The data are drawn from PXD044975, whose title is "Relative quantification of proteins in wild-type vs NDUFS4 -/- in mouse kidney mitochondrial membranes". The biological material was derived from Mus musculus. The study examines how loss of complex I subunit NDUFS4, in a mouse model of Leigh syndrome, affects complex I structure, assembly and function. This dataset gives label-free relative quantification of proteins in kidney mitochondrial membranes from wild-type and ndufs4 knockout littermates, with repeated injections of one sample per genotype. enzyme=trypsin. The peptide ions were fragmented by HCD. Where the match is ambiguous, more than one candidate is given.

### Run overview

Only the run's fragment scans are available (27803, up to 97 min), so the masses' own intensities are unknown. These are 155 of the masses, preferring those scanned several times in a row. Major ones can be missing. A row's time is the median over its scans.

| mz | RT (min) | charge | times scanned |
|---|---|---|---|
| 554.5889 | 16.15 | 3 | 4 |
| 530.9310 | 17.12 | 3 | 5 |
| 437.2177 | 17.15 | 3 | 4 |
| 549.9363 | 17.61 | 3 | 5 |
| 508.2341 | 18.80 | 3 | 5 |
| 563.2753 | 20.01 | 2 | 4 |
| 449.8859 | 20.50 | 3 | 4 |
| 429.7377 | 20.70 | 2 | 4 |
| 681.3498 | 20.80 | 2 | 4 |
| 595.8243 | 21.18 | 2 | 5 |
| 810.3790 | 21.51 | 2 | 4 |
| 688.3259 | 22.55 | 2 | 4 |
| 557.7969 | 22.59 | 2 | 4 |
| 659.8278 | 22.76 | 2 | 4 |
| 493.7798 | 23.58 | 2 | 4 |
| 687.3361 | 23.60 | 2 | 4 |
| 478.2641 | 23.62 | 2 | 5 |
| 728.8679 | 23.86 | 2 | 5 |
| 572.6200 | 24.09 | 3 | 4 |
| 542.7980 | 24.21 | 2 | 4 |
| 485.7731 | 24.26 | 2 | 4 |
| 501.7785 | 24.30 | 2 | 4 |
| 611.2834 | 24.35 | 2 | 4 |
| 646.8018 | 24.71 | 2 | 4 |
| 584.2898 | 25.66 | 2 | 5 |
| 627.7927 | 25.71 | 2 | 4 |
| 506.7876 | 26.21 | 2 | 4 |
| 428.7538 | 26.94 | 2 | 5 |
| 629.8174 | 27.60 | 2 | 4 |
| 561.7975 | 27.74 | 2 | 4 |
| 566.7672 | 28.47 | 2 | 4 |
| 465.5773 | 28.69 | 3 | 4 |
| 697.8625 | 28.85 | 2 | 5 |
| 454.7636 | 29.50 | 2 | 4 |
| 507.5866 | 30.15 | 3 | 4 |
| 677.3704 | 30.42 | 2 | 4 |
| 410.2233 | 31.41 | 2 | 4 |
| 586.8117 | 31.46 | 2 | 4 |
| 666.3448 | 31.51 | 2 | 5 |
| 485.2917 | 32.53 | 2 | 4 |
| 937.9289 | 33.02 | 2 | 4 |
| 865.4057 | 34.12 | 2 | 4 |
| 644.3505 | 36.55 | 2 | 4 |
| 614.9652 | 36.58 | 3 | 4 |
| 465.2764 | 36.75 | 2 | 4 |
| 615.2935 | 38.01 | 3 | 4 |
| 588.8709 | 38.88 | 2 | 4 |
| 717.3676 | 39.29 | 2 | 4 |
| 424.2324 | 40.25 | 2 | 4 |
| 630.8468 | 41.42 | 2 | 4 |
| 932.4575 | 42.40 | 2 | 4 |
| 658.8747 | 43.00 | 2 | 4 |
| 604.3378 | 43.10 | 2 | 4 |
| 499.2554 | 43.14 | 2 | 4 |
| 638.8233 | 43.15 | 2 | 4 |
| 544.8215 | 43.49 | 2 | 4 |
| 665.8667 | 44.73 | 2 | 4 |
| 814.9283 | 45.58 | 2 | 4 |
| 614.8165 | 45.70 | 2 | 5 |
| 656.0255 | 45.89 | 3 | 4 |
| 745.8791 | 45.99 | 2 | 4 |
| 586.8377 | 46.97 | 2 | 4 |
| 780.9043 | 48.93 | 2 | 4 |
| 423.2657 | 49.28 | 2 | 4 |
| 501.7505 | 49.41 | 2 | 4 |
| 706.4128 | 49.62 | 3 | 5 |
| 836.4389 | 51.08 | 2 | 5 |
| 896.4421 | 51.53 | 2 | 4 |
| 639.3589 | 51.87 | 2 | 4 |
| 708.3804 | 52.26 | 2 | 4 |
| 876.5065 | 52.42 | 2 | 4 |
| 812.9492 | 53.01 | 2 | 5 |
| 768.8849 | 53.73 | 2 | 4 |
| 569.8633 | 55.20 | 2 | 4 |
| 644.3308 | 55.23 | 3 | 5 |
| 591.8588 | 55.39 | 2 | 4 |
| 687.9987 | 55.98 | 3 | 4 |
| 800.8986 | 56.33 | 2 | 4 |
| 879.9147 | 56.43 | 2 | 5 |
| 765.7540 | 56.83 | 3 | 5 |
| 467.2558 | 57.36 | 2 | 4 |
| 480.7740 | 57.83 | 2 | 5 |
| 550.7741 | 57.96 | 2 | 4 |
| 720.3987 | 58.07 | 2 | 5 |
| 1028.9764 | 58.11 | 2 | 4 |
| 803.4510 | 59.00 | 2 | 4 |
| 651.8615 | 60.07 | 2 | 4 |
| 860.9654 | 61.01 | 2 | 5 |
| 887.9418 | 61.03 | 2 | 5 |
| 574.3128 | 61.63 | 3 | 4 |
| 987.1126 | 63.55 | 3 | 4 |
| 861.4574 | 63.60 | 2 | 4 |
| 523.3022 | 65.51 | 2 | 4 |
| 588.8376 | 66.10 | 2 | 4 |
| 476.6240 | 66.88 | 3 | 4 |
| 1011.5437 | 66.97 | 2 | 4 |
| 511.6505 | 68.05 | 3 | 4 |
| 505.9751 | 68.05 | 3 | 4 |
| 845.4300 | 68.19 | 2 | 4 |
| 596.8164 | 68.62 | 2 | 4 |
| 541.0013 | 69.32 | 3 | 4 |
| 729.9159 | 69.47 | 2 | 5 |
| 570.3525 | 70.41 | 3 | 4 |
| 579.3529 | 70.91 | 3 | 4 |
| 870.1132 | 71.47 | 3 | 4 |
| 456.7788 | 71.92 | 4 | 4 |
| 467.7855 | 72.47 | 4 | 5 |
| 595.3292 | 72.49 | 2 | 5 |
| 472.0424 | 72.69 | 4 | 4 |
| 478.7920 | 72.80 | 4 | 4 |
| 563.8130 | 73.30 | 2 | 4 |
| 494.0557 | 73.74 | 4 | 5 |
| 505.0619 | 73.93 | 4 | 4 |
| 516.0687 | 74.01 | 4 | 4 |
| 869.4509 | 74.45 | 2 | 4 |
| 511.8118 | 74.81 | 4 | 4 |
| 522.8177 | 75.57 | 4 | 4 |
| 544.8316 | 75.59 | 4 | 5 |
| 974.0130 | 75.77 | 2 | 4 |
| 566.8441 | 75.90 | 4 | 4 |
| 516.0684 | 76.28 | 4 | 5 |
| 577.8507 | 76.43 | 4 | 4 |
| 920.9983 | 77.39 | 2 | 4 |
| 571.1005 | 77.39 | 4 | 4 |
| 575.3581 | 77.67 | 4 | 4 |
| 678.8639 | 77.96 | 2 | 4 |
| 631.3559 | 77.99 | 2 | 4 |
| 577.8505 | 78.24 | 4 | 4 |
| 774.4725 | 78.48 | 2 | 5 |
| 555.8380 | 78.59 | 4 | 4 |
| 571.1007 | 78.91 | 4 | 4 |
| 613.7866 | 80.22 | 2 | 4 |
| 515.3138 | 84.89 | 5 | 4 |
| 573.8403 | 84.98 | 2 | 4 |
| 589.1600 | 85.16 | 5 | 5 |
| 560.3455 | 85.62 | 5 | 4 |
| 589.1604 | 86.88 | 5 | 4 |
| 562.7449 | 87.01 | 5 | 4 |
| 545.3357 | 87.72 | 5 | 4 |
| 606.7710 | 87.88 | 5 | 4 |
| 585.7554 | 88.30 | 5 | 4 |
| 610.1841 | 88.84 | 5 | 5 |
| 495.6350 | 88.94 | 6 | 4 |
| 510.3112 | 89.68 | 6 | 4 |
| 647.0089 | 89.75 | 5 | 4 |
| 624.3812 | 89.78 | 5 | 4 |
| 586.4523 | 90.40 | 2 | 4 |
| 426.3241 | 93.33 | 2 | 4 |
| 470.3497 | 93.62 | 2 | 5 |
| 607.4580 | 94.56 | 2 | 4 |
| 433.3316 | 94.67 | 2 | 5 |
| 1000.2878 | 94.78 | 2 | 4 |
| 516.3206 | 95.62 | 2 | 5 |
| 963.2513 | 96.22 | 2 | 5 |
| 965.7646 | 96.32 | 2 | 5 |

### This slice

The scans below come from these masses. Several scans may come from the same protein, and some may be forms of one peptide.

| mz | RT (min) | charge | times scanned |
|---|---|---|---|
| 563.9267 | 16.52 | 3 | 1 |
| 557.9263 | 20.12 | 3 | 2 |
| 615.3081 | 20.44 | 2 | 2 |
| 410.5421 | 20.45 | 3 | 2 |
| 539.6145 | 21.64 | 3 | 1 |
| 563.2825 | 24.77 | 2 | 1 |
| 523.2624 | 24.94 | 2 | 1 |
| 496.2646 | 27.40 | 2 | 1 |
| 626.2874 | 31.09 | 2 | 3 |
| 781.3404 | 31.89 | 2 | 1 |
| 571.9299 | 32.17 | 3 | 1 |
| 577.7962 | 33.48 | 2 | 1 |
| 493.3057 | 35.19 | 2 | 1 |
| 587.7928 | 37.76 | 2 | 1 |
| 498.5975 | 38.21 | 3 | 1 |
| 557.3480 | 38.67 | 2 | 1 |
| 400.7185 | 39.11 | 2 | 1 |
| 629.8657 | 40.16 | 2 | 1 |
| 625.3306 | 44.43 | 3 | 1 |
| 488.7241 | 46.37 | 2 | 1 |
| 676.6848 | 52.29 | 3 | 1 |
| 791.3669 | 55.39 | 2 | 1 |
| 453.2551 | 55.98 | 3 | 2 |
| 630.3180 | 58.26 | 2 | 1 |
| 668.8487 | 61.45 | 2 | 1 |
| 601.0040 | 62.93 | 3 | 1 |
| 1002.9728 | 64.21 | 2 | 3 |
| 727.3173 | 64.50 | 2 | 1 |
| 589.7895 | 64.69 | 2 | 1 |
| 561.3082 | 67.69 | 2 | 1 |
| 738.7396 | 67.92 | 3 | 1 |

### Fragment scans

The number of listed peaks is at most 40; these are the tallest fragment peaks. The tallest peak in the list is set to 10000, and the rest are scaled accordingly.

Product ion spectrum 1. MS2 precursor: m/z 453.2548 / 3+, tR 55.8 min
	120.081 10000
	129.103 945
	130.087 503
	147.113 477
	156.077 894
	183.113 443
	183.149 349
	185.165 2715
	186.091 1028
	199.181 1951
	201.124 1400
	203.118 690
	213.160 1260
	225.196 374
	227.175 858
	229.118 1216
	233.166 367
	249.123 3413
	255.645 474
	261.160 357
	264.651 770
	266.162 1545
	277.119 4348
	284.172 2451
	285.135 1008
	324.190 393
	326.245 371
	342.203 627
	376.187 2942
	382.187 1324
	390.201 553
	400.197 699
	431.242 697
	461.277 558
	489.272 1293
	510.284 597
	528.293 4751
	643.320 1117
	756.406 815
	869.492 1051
Top candidate: FEVILIDPFHK [99%]
Protein: Large ribosomal subunit protein eL15 (Rpl15, Q9CZM2)
Assigned peaks:
- 120.081: F immonium
- 129.103: y1-H2O
- 130.087: y1-NH3
- 147.113: y1
- 185.165: internal-VI-CO
- 199.181: internal-IL-CO
- 201.124: internal-EV-CO
- 213.160: internal-VI
- 227.175: internal-IL
- 229.118: internal-EV
- 249.123: a2
- 264.651: y4++
- 266.162: y2-H2O
- 277.119: b2
- 284.172: y2
- 285.135: internal-FH
- 324.190: internal-EVI-H2O
- 326.245: internal-VIL
- 342.203: internal-EVI
- 376.187: b3
- 382.187: internal-PFH
- 431.242: y3
- 461.277: a4
- 489.272: b4
- 510.284: y4-H2O
- 528.293: y4
- 643.320: y5
- 756.406: y6
- 869.492: y7

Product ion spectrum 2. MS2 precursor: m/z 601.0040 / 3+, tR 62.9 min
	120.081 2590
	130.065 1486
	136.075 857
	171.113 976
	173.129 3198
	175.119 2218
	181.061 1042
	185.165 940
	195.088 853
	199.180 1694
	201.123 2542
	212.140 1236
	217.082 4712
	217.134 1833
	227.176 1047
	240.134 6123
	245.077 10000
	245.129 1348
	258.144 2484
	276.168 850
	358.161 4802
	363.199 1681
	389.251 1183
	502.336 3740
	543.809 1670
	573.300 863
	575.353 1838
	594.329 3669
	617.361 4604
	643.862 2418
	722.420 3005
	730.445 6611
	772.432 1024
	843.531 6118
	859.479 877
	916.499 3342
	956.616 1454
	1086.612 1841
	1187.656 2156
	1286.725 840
Top candidate: GSLGSIVTGLGHFLVTSR [99%]
Protein: Cytochrome c oxidase assembly protein COX20, mitochondrial (Cox20, Q9D7J4)
Assigned peaks:
- 120.081: F immonium
- 175.119: y1
- 240.134: b3-H2O
- 245.129: y2-NH3
- 258.144: b3
- 363.199: y3
- 543.809: y10++
- 575.353: y5
- 594.329: y11++
- 643.862: y12++
- 722.420: y6
- 859.479: y7
- 916.499: y8
- 1086.612: y10
- 1187.656: y11
- 1286.725: y12

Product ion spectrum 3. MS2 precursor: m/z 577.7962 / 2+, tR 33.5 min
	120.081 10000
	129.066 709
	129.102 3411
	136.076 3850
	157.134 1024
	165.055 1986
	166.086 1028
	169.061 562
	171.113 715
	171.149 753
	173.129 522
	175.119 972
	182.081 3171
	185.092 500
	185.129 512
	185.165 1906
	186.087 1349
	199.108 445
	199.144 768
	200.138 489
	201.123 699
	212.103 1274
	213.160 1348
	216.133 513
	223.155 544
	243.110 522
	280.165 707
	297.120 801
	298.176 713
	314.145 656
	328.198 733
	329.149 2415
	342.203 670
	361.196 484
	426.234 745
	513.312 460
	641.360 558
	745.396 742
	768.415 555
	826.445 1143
Top candidate: KSPSIQGQFY [99%]
Protein: NADPH-dependent 3-keto-steroid reductase Hsd3b4 (Hsd3b4, Q61767) (or a close relative)
Assigned peaks:
- 120.081: F immonium
- 136.076: Y immonium
- 173.129: internal-SI-CO
- 182.081: y1
- 185.092: internal-SP
- 186.087: internal-QG
- 199.108: b2-NH3
- 201.123: internal-SI
- 216.133: b2
- 280.165: internal-PSI-H2O
- 298.176: internal-PSI
- 314.145: internal-QGQ
- 329.149: y2
- 426.234: internal-PSIQ
- 513.312: b5
- 641.360: b6
- 826.445: b8

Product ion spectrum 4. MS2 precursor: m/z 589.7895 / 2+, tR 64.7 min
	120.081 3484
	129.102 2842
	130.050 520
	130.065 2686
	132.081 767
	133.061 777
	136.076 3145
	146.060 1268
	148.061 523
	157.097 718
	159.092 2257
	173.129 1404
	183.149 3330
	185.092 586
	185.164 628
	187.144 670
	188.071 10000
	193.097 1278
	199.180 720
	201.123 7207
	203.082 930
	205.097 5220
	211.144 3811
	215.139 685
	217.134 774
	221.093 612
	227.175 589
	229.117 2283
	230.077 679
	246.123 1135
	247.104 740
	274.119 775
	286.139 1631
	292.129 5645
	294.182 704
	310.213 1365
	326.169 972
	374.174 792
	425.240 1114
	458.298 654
Top candidate: DLGYEPLVSW [65%]
Protein: NADPH-dependent 3-keto-steroid reductase Hsd3b4 (Hsd3b4, Q61767) (or a close relative), if the peptide is right
Assigned peaks:
- 136.076: Y immonium
- 159.092: W immonium
- 201.123: a2
- 205.097: y1
- 229.117: b2
- 274.119: y2-H2O
- 286.139: b3
- 292.129: y2
- 310.213: internal-PLV

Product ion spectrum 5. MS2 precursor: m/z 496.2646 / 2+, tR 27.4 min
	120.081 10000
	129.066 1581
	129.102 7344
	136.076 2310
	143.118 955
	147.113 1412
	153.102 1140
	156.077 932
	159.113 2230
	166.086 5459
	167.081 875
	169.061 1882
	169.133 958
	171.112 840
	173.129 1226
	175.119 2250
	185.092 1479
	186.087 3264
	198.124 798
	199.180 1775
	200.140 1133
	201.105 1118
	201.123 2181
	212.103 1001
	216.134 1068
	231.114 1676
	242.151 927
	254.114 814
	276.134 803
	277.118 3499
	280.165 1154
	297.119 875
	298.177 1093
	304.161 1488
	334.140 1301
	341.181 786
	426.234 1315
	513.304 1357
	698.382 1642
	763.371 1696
Against scan 3, the neutral mass is about 163.06 Da lighter. The peaks in common include scan 3's b2 and b5. Shifted by that mass: scan 3's y2 to 166.086 (y1 here).
Top candidate: KSPSIQGQF [99%]
Protein: NADPH-dependent 3-keto-steroid reductase Hsd3b4 (Hsd3b4, Q61767) (or a close relative)
Assigned peaks:
- 120.081: F immonium
- 166.086: y1
- 198.124: b2-H2O
- 216.134: b2
- 276.134: y2-H2O
- 277.118: y2-NH3
- 280.165: internal-PSI-H2O
- 298.177: internal-PSI
- 334.140: y3-NH3
- 341.181: b7-NH3++
- 426.234: internal-PSIQ
- 513.304: b5
- 698.382: b7

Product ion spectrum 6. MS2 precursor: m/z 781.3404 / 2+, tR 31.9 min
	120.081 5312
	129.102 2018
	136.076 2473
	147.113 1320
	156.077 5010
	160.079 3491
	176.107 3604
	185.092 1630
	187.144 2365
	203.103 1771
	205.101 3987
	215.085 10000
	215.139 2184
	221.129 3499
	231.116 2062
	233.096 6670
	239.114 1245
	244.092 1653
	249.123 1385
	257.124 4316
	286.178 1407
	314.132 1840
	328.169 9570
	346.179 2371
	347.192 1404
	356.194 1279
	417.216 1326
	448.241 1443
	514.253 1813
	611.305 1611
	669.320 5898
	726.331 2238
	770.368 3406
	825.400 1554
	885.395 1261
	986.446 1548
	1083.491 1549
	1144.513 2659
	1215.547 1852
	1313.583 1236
Top candidate: FTTEEEVDYTAEK [90%]
Protein: Cysteine desulfurase (Nfs1, Q9Z1J3)
Assigned peaks:
- 120.081: F immonium
- 129.102: y1-H2O
- 136.076: Y immonium
- 147.113: y1
- 221.129: a2
- 231.116: b2-H2O
- 249.123: b2
- 347.192: y3
- 448.241: y4
- 611.305: y5
- 726.331: y6
- 825.400: y7
- 1083.491: y9
- 1313.583: y11

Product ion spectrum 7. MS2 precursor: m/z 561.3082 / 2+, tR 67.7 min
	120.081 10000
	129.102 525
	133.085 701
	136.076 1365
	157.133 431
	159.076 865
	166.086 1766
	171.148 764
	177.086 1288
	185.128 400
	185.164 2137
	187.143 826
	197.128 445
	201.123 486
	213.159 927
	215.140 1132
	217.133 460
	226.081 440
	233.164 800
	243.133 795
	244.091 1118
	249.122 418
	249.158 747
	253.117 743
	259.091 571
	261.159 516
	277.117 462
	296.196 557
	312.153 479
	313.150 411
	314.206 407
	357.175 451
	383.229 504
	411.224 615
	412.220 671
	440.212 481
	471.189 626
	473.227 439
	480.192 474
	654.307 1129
Top candidate: LVTLEEFLAS [30%]
Protein: Nucleobindin-1 (Nucb1, Q02819), if the peptide is right
Assigned peaks:
- 120.081: F immonium
- 157.133: internal-LA-CO
- 159.076: y2-H2O
- 177.086: y2
- 185.128: internal-LA
- 185.164: a2
- 187.143: internal-TL-CO
- 197.128: internal-TL-H2O
- 201.123: internal-VT
- 213.159: b2
- 215.140: internal-TL
- 233.164: internal-FL-CO
- 243.133: internal-LE
- 249.122: internal-EF-CO
- 259.091: internal-EE
- 261.159: internal-FL
- 277.117: internal-EF
- 296.196: b3-H2O
- 314.206: b3
- 473.227: internal-TLEE

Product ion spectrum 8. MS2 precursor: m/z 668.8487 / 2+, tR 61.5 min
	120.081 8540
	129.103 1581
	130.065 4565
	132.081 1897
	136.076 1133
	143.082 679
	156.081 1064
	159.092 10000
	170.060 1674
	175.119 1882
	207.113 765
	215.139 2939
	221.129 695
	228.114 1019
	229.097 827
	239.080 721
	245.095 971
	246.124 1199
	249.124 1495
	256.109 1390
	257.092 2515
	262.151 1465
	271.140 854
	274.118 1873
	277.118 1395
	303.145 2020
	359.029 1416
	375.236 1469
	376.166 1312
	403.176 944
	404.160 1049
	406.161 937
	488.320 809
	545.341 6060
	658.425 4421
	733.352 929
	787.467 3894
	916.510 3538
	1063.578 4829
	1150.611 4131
Top candidate: WSFEELGLLSR [99%]
Protein: Acyl-coenzyme A synthetase ACSM3, mitochondrial (Acsm3, Q3UNX5)
Assigned peaks:
- 120.081: F immonium
- 159.092: W immonium
- 175.119: y1
- 246.124: a2
- 249.124: internal-FE-CO
- 256.109: b2-H2O
- 262.151: y2
- 274.118: b2
- 277.118: internal-FE
- 375.236: y3
- 403.176: b3-H2O
- 406.161: internal-FEE
- 488.320: y4
- 545.341: y5
- 658.425: y6
- 787.467: y7
- 916.510: y8
- 1063.578: y9
- 1150.611: y10

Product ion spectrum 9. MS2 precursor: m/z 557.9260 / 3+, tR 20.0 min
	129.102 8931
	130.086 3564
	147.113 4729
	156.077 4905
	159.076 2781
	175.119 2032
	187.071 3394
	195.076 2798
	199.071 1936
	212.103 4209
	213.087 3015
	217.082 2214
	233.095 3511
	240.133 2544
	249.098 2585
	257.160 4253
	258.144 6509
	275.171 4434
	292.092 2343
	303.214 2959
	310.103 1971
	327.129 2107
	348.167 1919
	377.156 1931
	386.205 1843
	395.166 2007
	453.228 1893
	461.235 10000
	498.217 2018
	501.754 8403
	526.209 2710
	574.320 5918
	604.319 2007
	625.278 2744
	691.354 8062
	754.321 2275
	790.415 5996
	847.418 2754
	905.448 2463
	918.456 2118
Top candidate: MEQHVEAGSELGEQK [99%]
Protein: Sodium/glucose cotransporter 2 (Slc5a2, Q923I7)
Assigned peaks:
- 129.102: y1-H2O
- 130.086: y1-NH3
- 147.113: y1
- 233.095: a2
- 257.160: y2-H2O
- 258.144: y2-NH3
- 275.171: y2
- 377.156: internal-EQH-H2O
- 386.205: y3-H2O
- 395.166: internal-EQH
- 461.235: y4
- 498.217: a4
- 526.209: b4
- 574.320: y5
- 625.278: b5
- 754.321: b6
- 847.418: y8
- 918.456: y9

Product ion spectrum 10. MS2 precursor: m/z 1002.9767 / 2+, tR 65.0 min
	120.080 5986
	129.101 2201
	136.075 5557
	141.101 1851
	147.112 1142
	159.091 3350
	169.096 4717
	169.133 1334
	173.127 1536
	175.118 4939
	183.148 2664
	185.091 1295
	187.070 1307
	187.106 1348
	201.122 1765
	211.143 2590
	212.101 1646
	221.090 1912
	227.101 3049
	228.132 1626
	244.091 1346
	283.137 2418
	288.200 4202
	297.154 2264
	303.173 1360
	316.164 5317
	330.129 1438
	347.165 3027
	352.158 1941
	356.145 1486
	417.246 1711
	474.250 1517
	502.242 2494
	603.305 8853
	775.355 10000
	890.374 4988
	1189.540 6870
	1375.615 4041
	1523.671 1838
Top candidate: LSNPAFWWIDGN(deam)GEELR [98%]
Protein: Acyl-coenzyme A synthetase ACSM3, mitochondrial (Acsm3, Q3UNX5)
Assigned peaks:
- 120.080: F immonium
- 141.101: internal-PA-CO
- 159.091: W immonium
- 169.096: internal-PA
- 173.127: a2
- 175.118: y1
- 187.070: internal-GE
- 201.122: b2
- 212.101: internal-NP
- 283.137: internal-NPA
- 288.200: y2
- 297.154: b3-H2O
- 316.164: internal-PAF
- 417.246: y3
- 502.242: internal-PAFW
- 603.305: y5
- 775.355: y7
- 890.374: y8
- 1189.540: y10
- 1375.615: y11

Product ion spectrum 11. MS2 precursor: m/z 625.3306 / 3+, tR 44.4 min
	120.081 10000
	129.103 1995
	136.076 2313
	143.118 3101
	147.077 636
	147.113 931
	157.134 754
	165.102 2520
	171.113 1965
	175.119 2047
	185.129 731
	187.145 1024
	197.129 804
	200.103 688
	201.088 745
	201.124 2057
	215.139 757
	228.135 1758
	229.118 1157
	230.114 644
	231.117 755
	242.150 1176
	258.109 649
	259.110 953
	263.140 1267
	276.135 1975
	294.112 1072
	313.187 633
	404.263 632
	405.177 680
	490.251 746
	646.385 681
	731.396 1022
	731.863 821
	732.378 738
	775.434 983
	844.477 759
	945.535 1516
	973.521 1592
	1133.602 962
Top candidate: VAGALAEEGMGLEEITKR [99%]
Protein: Triokinase/FMN cyclase (Tkfc, Q8VC30)
Assigned peaks:
- 143.118: a2
- 171.113: b2
- 175.119: y1
- 200.103: internal-AGA
- 228.135: b3
- 242.150: internal-GAL
- 313.187: internal-AGAL
- 404.263: y3
- 646.385: y5
- 731.863: y13++
- 775.434: y6
- 945.535: y8
- 1133.602: y10

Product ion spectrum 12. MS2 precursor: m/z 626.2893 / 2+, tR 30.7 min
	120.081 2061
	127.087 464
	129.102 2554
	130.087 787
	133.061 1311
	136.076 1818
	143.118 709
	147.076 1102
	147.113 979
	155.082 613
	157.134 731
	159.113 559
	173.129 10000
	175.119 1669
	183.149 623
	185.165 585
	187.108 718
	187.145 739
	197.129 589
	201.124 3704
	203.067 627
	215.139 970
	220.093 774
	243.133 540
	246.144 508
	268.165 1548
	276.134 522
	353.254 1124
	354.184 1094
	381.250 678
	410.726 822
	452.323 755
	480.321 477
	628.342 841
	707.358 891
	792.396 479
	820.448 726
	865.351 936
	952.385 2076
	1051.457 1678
Top candidate: AAMDAGLESMQK [60%]
Protein: Triokinase/FMN cyclase (Tkfc, Q8VC30), if the peptide is right
Assigned peaks:
- 129.102: y1-H2O
- 130.087: y1-NH3
- 147.113: y1
- 792.396: y7

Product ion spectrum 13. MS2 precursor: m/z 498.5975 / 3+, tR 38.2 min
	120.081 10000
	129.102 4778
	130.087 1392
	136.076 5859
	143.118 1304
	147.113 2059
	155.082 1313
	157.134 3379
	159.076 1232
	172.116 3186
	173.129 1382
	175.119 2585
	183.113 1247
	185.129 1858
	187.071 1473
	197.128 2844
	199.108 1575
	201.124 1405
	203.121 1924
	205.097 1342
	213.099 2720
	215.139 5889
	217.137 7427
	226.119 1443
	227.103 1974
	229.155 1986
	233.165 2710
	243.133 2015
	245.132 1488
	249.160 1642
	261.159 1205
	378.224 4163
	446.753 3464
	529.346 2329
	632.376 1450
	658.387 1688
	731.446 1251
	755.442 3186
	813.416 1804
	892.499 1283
Top candidate: MLEIDPQKVNIHG [55%]
Protein: Acetyl-CoA acetyltransferase, mitochondrial (Acat1, Q8QZT1), if the peptide is right
Assigned peaks:
- 213.099: y2
- 217.137: a2
- 245.132: b2
- 446.753: y8++
- 892.499: y8

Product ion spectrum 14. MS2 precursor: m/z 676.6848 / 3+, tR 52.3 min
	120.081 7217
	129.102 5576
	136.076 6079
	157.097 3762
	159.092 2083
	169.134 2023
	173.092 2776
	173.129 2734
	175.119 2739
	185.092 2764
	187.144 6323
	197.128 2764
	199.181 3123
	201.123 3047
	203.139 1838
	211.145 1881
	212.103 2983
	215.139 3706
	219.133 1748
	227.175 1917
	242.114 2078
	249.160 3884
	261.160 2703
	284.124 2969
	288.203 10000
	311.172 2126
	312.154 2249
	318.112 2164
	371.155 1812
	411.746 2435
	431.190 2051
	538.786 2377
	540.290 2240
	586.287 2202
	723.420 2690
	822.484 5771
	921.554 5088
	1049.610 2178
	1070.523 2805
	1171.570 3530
Top candidate: SPGEFLLITGSGSELHDLR [90%]
Protein: Dimethylglycine dehydrogenase, mitochondrial (Dmgdh, Q9DBT9)
Assigned peaks:
- 120.081: F immonium
- 157.097: a2
- 175.119: y1
- 185.092: b2
- 242.114: b3
- 284.124: internal-PGE
- 288.203: y2
- 371.155: b4
- 431.190: internal-PGEF
- 540.290: y4
- 586.287: y11++
- 1070.523: y10
- 1171.570: y11

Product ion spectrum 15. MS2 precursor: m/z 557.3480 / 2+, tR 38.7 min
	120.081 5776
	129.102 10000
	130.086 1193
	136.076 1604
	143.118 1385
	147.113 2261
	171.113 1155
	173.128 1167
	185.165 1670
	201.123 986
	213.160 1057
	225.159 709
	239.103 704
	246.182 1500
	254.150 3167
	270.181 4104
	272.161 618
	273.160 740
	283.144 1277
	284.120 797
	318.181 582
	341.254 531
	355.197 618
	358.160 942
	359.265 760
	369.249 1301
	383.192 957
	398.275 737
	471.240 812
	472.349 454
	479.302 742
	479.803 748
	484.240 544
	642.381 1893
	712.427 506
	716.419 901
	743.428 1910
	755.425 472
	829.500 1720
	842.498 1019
Top candidate: GVKLEDLIVK [99%]
Protein: Acetyl-CoA acetyltransferase, mitochondrial (Acat1, Q8QZT1)
Assigned peaks:
- 129.102: a2
- 130.086: y1-NH3
- 147.113: y1
- 246.182: y2
- 341.254: y3-H2O
- 358.160: internal-LED
- 359.265: y3
- 398.275: b4
- 472.349: y4
- 479.302: y8++
- 479.803: y8++ 13C
- 716.419: y6
- 755.425: b7
- 829.500: y7

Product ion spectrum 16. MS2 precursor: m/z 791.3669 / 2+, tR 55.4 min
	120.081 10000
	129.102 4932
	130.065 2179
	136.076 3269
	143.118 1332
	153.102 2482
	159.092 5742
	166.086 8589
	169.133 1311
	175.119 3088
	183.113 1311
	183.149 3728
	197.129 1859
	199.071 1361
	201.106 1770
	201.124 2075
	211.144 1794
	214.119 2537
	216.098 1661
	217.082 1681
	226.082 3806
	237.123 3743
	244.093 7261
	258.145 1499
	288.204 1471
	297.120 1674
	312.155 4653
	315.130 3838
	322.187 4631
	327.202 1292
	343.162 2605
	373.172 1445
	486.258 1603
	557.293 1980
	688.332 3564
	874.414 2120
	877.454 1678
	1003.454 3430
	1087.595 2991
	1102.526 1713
Top candidate: KEDIAMWEVNEAF [99%]
Protein: Acetyl-CoA acetyltransferase, mitochondrial (Acat1, Q8QZT1)
Assigned peaks:
- 120.081: F immonium
- 159.092: W immonium
- 166.086: y1
- 237.123: y2
- 258.145: b2
- 297.120: internal-NEA-H2O
- 315.130: internal-NEA
- 343.162: internal-EVN
- 373.172: b3
- 486.258: b4
- 557.293: b5
- 688.332: b6
- 874.414: b7
- 1003.454: b8
- 1102.526: b9

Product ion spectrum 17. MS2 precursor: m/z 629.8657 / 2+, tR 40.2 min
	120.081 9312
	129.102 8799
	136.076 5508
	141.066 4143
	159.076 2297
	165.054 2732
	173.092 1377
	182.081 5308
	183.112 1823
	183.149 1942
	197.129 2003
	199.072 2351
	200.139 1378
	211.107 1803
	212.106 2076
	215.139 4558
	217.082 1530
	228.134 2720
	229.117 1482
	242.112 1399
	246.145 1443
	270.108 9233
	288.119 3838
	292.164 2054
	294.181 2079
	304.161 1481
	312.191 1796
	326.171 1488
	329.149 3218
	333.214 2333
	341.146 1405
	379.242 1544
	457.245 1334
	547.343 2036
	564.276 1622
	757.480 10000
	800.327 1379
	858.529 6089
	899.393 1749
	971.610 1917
Top candidate: ASEITPITISVK [99%]
Protein: Acetyl-CoA acetyltransferase, mitochondrial (Acat1, Q8QZT1)
Assigned peaks:
- 129.102: y1-H2O
- 141.066: b2-H2O
- 159.076: b2
- 270.108: b3-H2O
- 288.119: b3
- 294.181: internal-ITP-H2O
- 312.191: internal-ITP
- 333.214: y3
- 379.242: y7++
- 547.343: y5
- 757.480: y7
- 858.529: y8
- 971.610: y9

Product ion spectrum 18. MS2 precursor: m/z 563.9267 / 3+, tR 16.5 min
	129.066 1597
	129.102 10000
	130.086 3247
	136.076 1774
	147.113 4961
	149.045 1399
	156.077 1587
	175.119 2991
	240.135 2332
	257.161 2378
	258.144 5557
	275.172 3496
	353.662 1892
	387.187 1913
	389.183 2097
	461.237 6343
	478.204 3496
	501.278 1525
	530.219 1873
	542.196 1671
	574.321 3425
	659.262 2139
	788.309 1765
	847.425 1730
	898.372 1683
Top candidate: M(ox)EQHVEAGSELGEQK at M+2 [99%]
Protein: Sodium/glucose cotransporter 2 (Slc5a2, Q923I7)
Assigned peaks:
- 129.066: internal-AG
- 129.102: y1-H2O
- 130.086: y1-NH3
- 147.113: y1
- 257.161: y2-H2O
- 258.144: y2-NH3
- 275.172: y2
- 387.187: y3-NH3
- 461.237: y4
- 478.204: b4-CH4SO
- 574.321: y5
- 847.425: y8
- 898.372: b8

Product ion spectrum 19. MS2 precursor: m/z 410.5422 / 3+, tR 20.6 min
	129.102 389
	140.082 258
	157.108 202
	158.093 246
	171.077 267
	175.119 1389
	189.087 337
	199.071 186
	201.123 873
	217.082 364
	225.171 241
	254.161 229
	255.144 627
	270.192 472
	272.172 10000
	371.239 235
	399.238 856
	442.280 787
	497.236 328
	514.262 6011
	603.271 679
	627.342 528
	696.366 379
Top candidate: RLEDISEDPR [99%]
Protein: Sodium/glucose cotransporter 2 (Slc5a2, Q923I7)
Assigned peaks:
- 157.108: y1-H2O
- 158.093: y1-NH3
- 175.119: y1
- 189.087: internal-SE-CO
- 199.071: internal-SE-H2O
- 201.123: internal-IS
- 217.082: internal-SE
- 254.161: y2-H2O
- 255.144: y2-NH3
- 270.192: b2
- 272.172: y2
- 371.239: a3
- 399.238: b3
- 497.236: b4-NH3
- 514.262: b4
- 603.271: y5
- 627.342: b5
- 696.366: b6-H2O

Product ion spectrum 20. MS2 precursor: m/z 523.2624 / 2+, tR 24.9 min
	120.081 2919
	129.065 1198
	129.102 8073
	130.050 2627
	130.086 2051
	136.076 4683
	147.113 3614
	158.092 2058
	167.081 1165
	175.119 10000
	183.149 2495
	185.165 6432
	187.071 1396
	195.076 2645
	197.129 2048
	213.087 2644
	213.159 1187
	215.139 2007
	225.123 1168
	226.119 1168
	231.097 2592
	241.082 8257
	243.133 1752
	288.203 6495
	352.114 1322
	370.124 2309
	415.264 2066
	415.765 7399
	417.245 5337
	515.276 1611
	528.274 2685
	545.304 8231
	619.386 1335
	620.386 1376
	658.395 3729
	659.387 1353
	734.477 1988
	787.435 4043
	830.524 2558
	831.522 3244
Top candidate: EEELQEIR [99%]
Protein: NADPH-dependent 3-keto-steroid reductase Hsd3b4 (Hsd3b4, Q61767) (or a close relative)
Assigned peaks:
- 158.092: y1-NH3
- 175.119: y1
- 215.139: internal-EL-CO
- 225.123: internal-EL-H2O
- 231.097: a2
- 241.082: b2-H2O
- 243.133: internal-EL
- 288.203: y2
- 370.124: b3-H2O
- 417.245: y3
- 528.274: y4-NH3
- 545.304: y4
- 787.435: y6

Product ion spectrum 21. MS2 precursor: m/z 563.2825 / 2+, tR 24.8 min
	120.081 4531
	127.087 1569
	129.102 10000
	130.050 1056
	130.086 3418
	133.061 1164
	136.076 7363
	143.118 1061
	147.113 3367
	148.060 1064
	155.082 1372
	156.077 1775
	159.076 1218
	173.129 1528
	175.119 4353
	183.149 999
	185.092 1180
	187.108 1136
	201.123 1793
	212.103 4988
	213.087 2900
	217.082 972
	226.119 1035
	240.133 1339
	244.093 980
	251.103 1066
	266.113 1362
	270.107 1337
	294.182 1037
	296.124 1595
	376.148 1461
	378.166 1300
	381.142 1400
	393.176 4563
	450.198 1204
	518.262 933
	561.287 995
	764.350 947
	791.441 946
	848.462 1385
Top candidate: GGYGPIDYKR [50%]
Protein: NADH dehydrogenase [ubiquinone] 1 alpha subcomplex subunit 13 (Ndufa13, Q9ERS2), if the peptide is right
Assigned peaks:
- 136.076: Y immonium
- 175.119: y1
- 791.441: y6
- 848.462: y7

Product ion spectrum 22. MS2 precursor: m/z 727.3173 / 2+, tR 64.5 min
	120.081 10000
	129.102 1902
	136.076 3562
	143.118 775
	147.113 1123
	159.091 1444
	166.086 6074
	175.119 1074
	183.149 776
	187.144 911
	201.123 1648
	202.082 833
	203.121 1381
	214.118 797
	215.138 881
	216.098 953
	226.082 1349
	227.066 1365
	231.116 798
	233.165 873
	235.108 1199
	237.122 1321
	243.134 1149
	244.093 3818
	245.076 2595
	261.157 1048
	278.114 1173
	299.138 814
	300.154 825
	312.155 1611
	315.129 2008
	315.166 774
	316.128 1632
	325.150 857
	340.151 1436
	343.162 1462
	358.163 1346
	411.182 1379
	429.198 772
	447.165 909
Against scan 16, this peptide measures about 128.10 Da lighter. Recurring here: scan 16's y1 and y2. Moved by the same mass: that scan's b3 to 245.076 (b2 here), b4 to 358.163 (b3 here), b5 to 429.198 (b4 here).
Top candidate: EDIAMWEVNEAF [70%]
Protein: Acetyl-CoA acetyltransferase, mitochondrial (Acat1, Q8QZT1), if the peptide is right
Assigned peaks:
- 120.081: F immonium
- 159.091: W immonium
- 166.086: y1
- 214.118: internal-VN
- 216.098: internal-NE-CO
- 226.082: internal-NE-H2O
- 227.066: b2-H2O
- 237.122: y2
- 244.093: internal-NE
- 245.076: b2
- 300.154: internal-DIA
- 315.129: internal-NEA
- 316.128: internal-WE
- 325.150: internal-EVN-H2O
- 340.151: b3-H2O
- 343.162: internal-EVN
- 358.163: b3
- 411.182: b4-H2O
- 429.198: b4

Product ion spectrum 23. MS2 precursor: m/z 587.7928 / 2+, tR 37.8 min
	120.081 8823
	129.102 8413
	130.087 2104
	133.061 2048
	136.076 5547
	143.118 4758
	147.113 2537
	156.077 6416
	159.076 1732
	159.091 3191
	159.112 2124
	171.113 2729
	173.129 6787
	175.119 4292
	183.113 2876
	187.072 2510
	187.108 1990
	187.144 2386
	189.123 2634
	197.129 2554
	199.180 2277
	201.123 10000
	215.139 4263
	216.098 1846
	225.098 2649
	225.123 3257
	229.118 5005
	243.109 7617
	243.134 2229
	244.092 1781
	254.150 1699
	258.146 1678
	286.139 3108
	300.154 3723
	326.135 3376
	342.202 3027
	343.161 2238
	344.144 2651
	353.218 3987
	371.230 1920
Top candidate: LSQELDFVSH [25%]
Protein: Nucleobindin-1 (Nucb1, Q02819), if the peptide is right
Assigned peaks:
- 120.081: F immonium
- 156.077: y1
- 173.129: a2
- 183.113: b2-H2O
- 201.123: b2
- 225.098: y2-H2O
- 243.109: y2

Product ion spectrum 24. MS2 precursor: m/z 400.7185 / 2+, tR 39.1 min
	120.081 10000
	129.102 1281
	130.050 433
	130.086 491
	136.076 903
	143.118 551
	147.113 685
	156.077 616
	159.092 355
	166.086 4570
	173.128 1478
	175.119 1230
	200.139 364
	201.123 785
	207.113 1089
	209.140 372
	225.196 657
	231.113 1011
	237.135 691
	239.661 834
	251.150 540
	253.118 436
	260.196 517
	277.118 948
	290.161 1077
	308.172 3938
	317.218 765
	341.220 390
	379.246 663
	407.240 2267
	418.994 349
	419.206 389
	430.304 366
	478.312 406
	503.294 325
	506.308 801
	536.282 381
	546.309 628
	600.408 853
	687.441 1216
Top candidate: GLHVVEF [90%]
Protein: Small ribosomal subunit protein uS5m (Mrps5, Q99N87)
Assigned peaks:
- 120.081: F immonium
- 143.118: a2
- 166.086: y1
- 209.140: internal-HV-CO
- 237.135: internal-HV
- 251.150: internal-LH
- 277.118: y2-H2O
- 290.161: b3-H2O
- 308.172: b3
- 379.246: a4
- 407.240: b4
- 478.312: a5
- 506.308: b5

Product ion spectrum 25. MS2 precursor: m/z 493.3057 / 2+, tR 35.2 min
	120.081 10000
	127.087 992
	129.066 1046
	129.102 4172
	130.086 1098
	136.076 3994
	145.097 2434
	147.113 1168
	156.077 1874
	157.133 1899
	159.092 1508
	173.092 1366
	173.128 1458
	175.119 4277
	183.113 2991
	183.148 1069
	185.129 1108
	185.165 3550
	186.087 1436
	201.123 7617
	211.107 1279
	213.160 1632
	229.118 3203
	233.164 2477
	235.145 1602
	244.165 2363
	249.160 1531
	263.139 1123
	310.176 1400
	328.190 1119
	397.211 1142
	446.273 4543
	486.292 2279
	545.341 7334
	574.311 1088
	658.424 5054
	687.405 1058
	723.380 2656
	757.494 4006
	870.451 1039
Top candidate: EVVIVSAIR [99%]
Protein: Acetyl-CoA acetyltransferase, mitochondrial (Acat1, Q8QZT1)
Assigned peaks:
- 175.119: y1
- 201.123: a2
- 211.107: b2-H2O
- 229.118: b2
- 310.176: b3-H2O
- 328.190: b3
- 446.273: y4
- 545.341: y5
- 658.424: y6
- 757.494: y7

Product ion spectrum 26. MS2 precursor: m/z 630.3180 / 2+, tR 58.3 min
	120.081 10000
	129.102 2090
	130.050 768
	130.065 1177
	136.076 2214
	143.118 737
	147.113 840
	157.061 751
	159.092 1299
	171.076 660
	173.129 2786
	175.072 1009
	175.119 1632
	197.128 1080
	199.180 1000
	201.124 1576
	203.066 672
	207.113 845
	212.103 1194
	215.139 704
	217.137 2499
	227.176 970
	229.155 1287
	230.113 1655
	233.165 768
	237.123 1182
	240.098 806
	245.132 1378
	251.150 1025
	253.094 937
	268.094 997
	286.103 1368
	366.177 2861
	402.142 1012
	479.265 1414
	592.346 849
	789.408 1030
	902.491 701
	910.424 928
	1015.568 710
Top candidate: DSTQLLDHLFA [60%]
Protein: Dimethylglycine dehydrogenase, mitochondrial (Dmgdh, Q9DBT9), if the peptide is right
Assigned peaks:
- 120.081: F immonium
- 175.072: a2
- 203.066: b2
- 237.123: y2
- 286.103: b3-H2O
- 366.177: internal-LDH
- 910.424: b8

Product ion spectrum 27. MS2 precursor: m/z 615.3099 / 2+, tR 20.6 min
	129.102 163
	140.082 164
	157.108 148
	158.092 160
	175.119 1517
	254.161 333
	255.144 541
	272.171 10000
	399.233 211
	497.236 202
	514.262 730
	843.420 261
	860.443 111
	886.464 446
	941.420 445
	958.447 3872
The same neutral mass as scan 19, in a different charge state and at about the same time. The peaks in common include scan 19's b3, b4, y1 and y2.
Top candidate: RLEDISEDPR [99%]
Protein: Sodium/glucose cotransporter 2 (Slc5a2, Q923I7)
Assigned peaks:
- 157.108: y1-H2O
- 158.092: y1-NH3
- 175.119: y1
- 254.161: y2-H2O
- 255.144: y2-NH3
- 272.171: y2
- 399.233: b3
- 497.236: b4-NH3
- 514.262: b4
- 843.420: b7
- 941.420: b8-NH3
- 958.447: b8

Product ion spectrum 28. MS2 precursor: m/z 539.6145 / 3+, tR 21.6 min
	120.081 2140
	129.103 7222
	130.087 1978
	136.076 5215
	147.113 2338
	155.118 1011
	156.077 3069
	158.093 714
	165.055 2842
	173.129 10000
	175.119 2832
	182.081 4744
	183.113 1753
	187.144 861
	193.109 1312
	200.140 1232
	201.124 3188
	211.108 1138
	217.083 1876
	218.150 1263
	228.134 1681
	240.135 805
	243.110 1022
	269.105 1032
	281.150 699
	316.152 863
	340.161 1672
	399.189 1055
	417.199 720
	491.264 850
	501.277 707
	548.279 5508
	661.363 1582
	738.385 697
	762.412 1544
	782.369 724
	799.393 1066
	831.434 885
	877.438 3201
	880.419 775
Top candidate: LNATEEKYHEALAK [90%]
Protein: Superoxide dismutase [Mn], mitochondrial (Sod2, P09671)
Assigned peaks:
- 129.103: y1-H2O
- 130.087: y1-NH3
- 136.076: Y immonium
- 147.113: y1
- 200.140: a2
- 201.124: y2-NH3
- 211.108: b2-NH3
- 218.150: y2
- 228.134: b2
- 831.434: y7

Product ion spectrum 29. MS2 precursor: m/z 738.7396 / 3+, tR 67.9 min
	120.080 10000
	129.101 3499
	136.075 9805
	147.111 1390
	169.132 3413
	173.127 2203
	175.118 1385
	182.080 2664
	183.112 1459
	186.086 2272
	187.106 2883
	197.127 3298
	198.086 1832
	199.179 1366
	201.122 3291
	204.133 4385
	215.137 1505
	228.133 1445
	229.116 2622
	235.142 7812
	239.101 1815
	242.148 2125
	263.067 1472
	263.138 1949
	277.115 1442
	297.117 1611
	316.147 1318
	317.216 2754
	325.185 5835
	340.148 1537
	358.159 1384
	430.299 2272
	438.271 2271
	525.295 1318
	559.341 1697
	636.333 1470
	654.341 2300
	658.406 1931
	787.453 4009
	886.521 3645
Top candidate: YVPVQLSEVGQQVEVELLGK [90%]
Protein: Dimethylglycine dehydrogenase, mitochondrial (Dmgdh, Q9DBT9)
Assigned peaks:
- 129.101: y1-H2O
- 136.075: Y immonium
- 147.111: y1
- 187.106: y2-NH3
- 204.133: y2
- 235.142: a2
- 263.138: b2
- 316.147: internal-SEV
- 317.216: y3
- 325.185: internal-PVQ
- 340.148: internal-EVE-H2O
- 358.159: internal-EVE
- 430.299: y4
- 438.271: internal-PVQL
- 559.341: y5
- 654.341: internal-PVQLSE
- 658.406: y6
- 787.453: y7
- 886.521: y8

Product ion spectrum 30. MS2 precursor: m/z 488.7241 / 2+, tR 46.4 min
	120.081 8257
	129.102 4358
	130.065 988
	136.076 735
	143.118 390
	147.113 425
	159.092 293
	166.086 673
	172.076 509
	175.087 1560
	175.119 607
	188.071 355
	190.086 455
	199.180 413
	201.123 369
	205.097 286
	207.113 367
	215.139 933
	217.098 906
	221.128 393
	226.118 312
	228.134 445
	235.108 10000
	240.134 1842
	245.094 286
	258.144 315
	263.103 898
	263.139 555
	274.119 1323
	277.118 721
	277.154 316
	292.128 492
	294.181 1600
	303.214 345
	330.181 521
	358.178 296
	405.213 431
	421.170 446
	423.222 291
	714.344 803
Top candidate: DFGSFEKF [55%]
Protein: Superoxide dismutase [Mn], mitochondrial (Sod2, P09671), if the peptide is right
Assigned peaks:
- 120.081: F immonium
- 166.086: y1
- 205.097: internal-FG
- 235.108: a2
- 240.134: internal-EK-H2O
- 245.094: b2-H2O
- 258.144: internal-EK
- 263.103: b2
- 277.118: internal-FE
- 277.154: y2-NH3
- 292.128: a3
- 294.181: y2
- 405.213: y3-H2O
- 421.170: internal-GSFE
- 423.222: y3
- 714.344: y6

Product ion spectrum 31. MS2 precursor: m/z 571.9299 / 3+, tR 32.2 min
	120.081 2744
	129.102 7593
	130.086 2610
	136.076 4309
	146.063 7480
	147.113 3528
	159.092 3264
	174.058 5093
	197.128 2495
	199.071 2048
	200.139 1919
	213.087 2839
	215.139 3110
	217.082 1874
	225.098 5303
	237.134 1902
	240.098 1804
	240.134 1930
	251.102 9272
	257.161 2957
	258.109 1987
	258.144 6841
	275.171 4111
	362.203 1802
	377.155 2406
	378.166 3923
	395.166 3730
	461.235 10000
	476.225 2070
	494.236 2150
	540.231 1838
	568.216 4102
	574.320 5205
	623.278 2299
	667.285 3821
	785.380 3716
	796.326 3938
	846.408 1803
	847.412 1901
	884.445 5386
Against scan 9, this peptide measures about 42.01 Da heavier. Shared peaks include that scan's y1, y2, y4, y5 and y8. Moved by the same mass: scan 9's b4 to 568.216, b5 to 667.285, b6 to 796.326.
Top candidate: (ac)-MEQHVEAGSELGEQK [99%]
Protein: Sodium/glucose cotransporter 2 (Slc5a2, Q923I7)
Assigned peaks:
- 129.102: y1-H2O
- 130.086: y1-NH3
- 146.063: a1
- 147.113: y1
- 174.058: b1
- 240.098: internal-EAG-H2O
- 257.161: y2-H2O
- 258.109: internal-EAG
- 258.144: y2-NH3
- 275.171: y2
- 377.155: internal-EQH-H2O
- 395.166: internal-EQH
- 461.235: y4
- 494.236: internal-EQHV
- 568.216: b4
- 574.320: y5
- 667.285: b5
- 796.326: b6
- 847.412: y8

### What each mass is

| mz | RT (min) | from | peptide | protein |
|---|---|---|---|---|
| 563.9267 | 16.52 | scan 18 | M(ox)EQHVEAGSELGEQK at M+2 | Slc5a2 |
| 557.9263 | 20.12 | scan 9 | MEQHVEAGSELGEQK | Slc5a2 |
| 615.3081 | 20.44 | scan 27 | RLEDISEDPR | Slc5a2 |
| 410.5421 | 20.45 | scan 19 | RLEDISEDPR | Slc5a2 |
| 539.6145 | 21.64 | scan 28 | LNATEEKYHEALAK | Sod2 |
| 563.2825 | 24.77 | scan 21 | GGYGPIDYKR (uncertain) | Ndufa13, if the peptide is right |
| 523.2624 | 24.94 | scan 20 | EEELQEIR | Hsd3b4 (or a close relative) |
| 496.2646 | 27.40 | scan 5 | KSPSIQGQF | Hsd3b4 (or a close relative) |
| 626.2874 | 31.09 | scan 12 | AAMDAGLESMQK (uncertain) | Tkfc, if the peptide is right |
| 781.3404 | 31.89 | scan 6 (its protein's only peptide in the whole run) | FTTEEEVDYTAEK | Nfs1 (rests on one peptide) |
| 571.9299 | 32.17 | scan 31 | (ac)-MEQHVEAGSELGEQK | Slc5a2 |
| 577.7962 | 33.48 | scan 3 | KSPSIQGQFY | Hsd3b4 (or a close relative) |
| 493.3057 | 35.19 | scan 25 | EVVIVSAIR | Acat1 |
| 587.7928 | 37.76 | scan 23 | LSQELDFVSH (only a guess) | Nucb1, if the peptide is right |
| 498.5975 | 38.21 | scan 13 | MLEIDPQKVNIHG (uncertain) | Acat1, if the peptide is right |
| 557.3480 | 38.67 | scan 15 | GVKLEDLIVK | Acat1 |
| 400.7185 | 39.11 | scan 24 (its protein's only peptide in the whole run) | GLHVVEF | Mrps5 (rests on one peptide) |
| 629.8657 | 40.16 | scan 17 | ASEITPITISVK | Acat1 |
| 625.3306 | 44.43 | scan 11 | VAGALAEEGMGLEEITKR | Tkfc |
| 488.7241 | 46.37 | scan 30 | DFGSFEKF (uncertain) | Sod2, if the peptide is right |
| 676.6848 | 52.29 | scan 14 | SPGEFLLITGSGSELHDLR | Dmgdh |
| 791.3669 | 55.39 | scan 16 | KEDIAMWEVNEAF | Acat1 |
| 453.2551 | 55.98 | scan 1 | FEVILIDPFHK | Rpl15 |
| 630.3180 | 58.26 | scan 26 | DSTQLLDHLFA (uncertain) | Dmgdh, if the peptide is right |
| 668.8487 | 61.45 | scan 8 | WSFEELGLLSR | Acsm3 |
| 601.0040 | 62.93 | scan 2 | GSLGSIVTGLGHFLVTSR | Cox20 |
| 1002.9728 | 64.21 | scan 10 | LSNPAFWWIDGN(deam)GEELR | Acsm3 |
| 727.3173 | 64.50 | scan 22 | EDIAMWEVNEAF (uncertain) | Acat1, if the peptide is right |
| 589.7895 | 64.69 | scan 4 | DLGYEPLVSW (uncertain) | Hsd3b4 (or a close relative), if the peptide is right |
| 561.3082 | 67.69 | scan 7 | LVTLEEFLAS (only a guess) | Nucb1, if the peptide is right |
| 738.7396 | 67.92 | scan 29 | YVPVQLSEVGQQVEVELLGK | Dmgdh |

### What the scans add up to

- Scans 3, 5 and 20: 3 peptides of NADPH-dependent 3-keto-steroid reductase Hsd3b4 (Hsd3b4, Q61767). These scans cover residues 26-33 and 245-254 of its 373 residues. Each could also come from a close relative. Scan 4 may belong here too.
- Scans 8 and 10: 2 peptides of Acyl-coenzyme A synthetase ACSM3, mitochondrial (Acsm3, Q3UNX5). These scans cover residues 72-99 of its 580 residues.
- Scans 9, 18, 19, 27 and 31: 2 peptides of Sodium/glucose cotransporter 2 (Slc5a2, Q923I7). These scans cover residues 1-15 and 637-646 of its 670 residues.
- Scans 14 and 29: 2 peptides of Dimethylglycine dehydrogenase, mitochondrial (Dmgdh, Q9DBT9). These scans cover residues 580-598 and 810-829 of its 869 residues. Scan 26 may belong here too.
- Scans 15, 16, 17 and 25: 4 peptides of Acetyl-CoA acetyltransferase, mitochondrial (Acat1, Q8QZT1). These scans cover residues 38-46, 169-178, 229-240 and 341-353 of its 424 residues. Scans 13 and 22 may belong here too.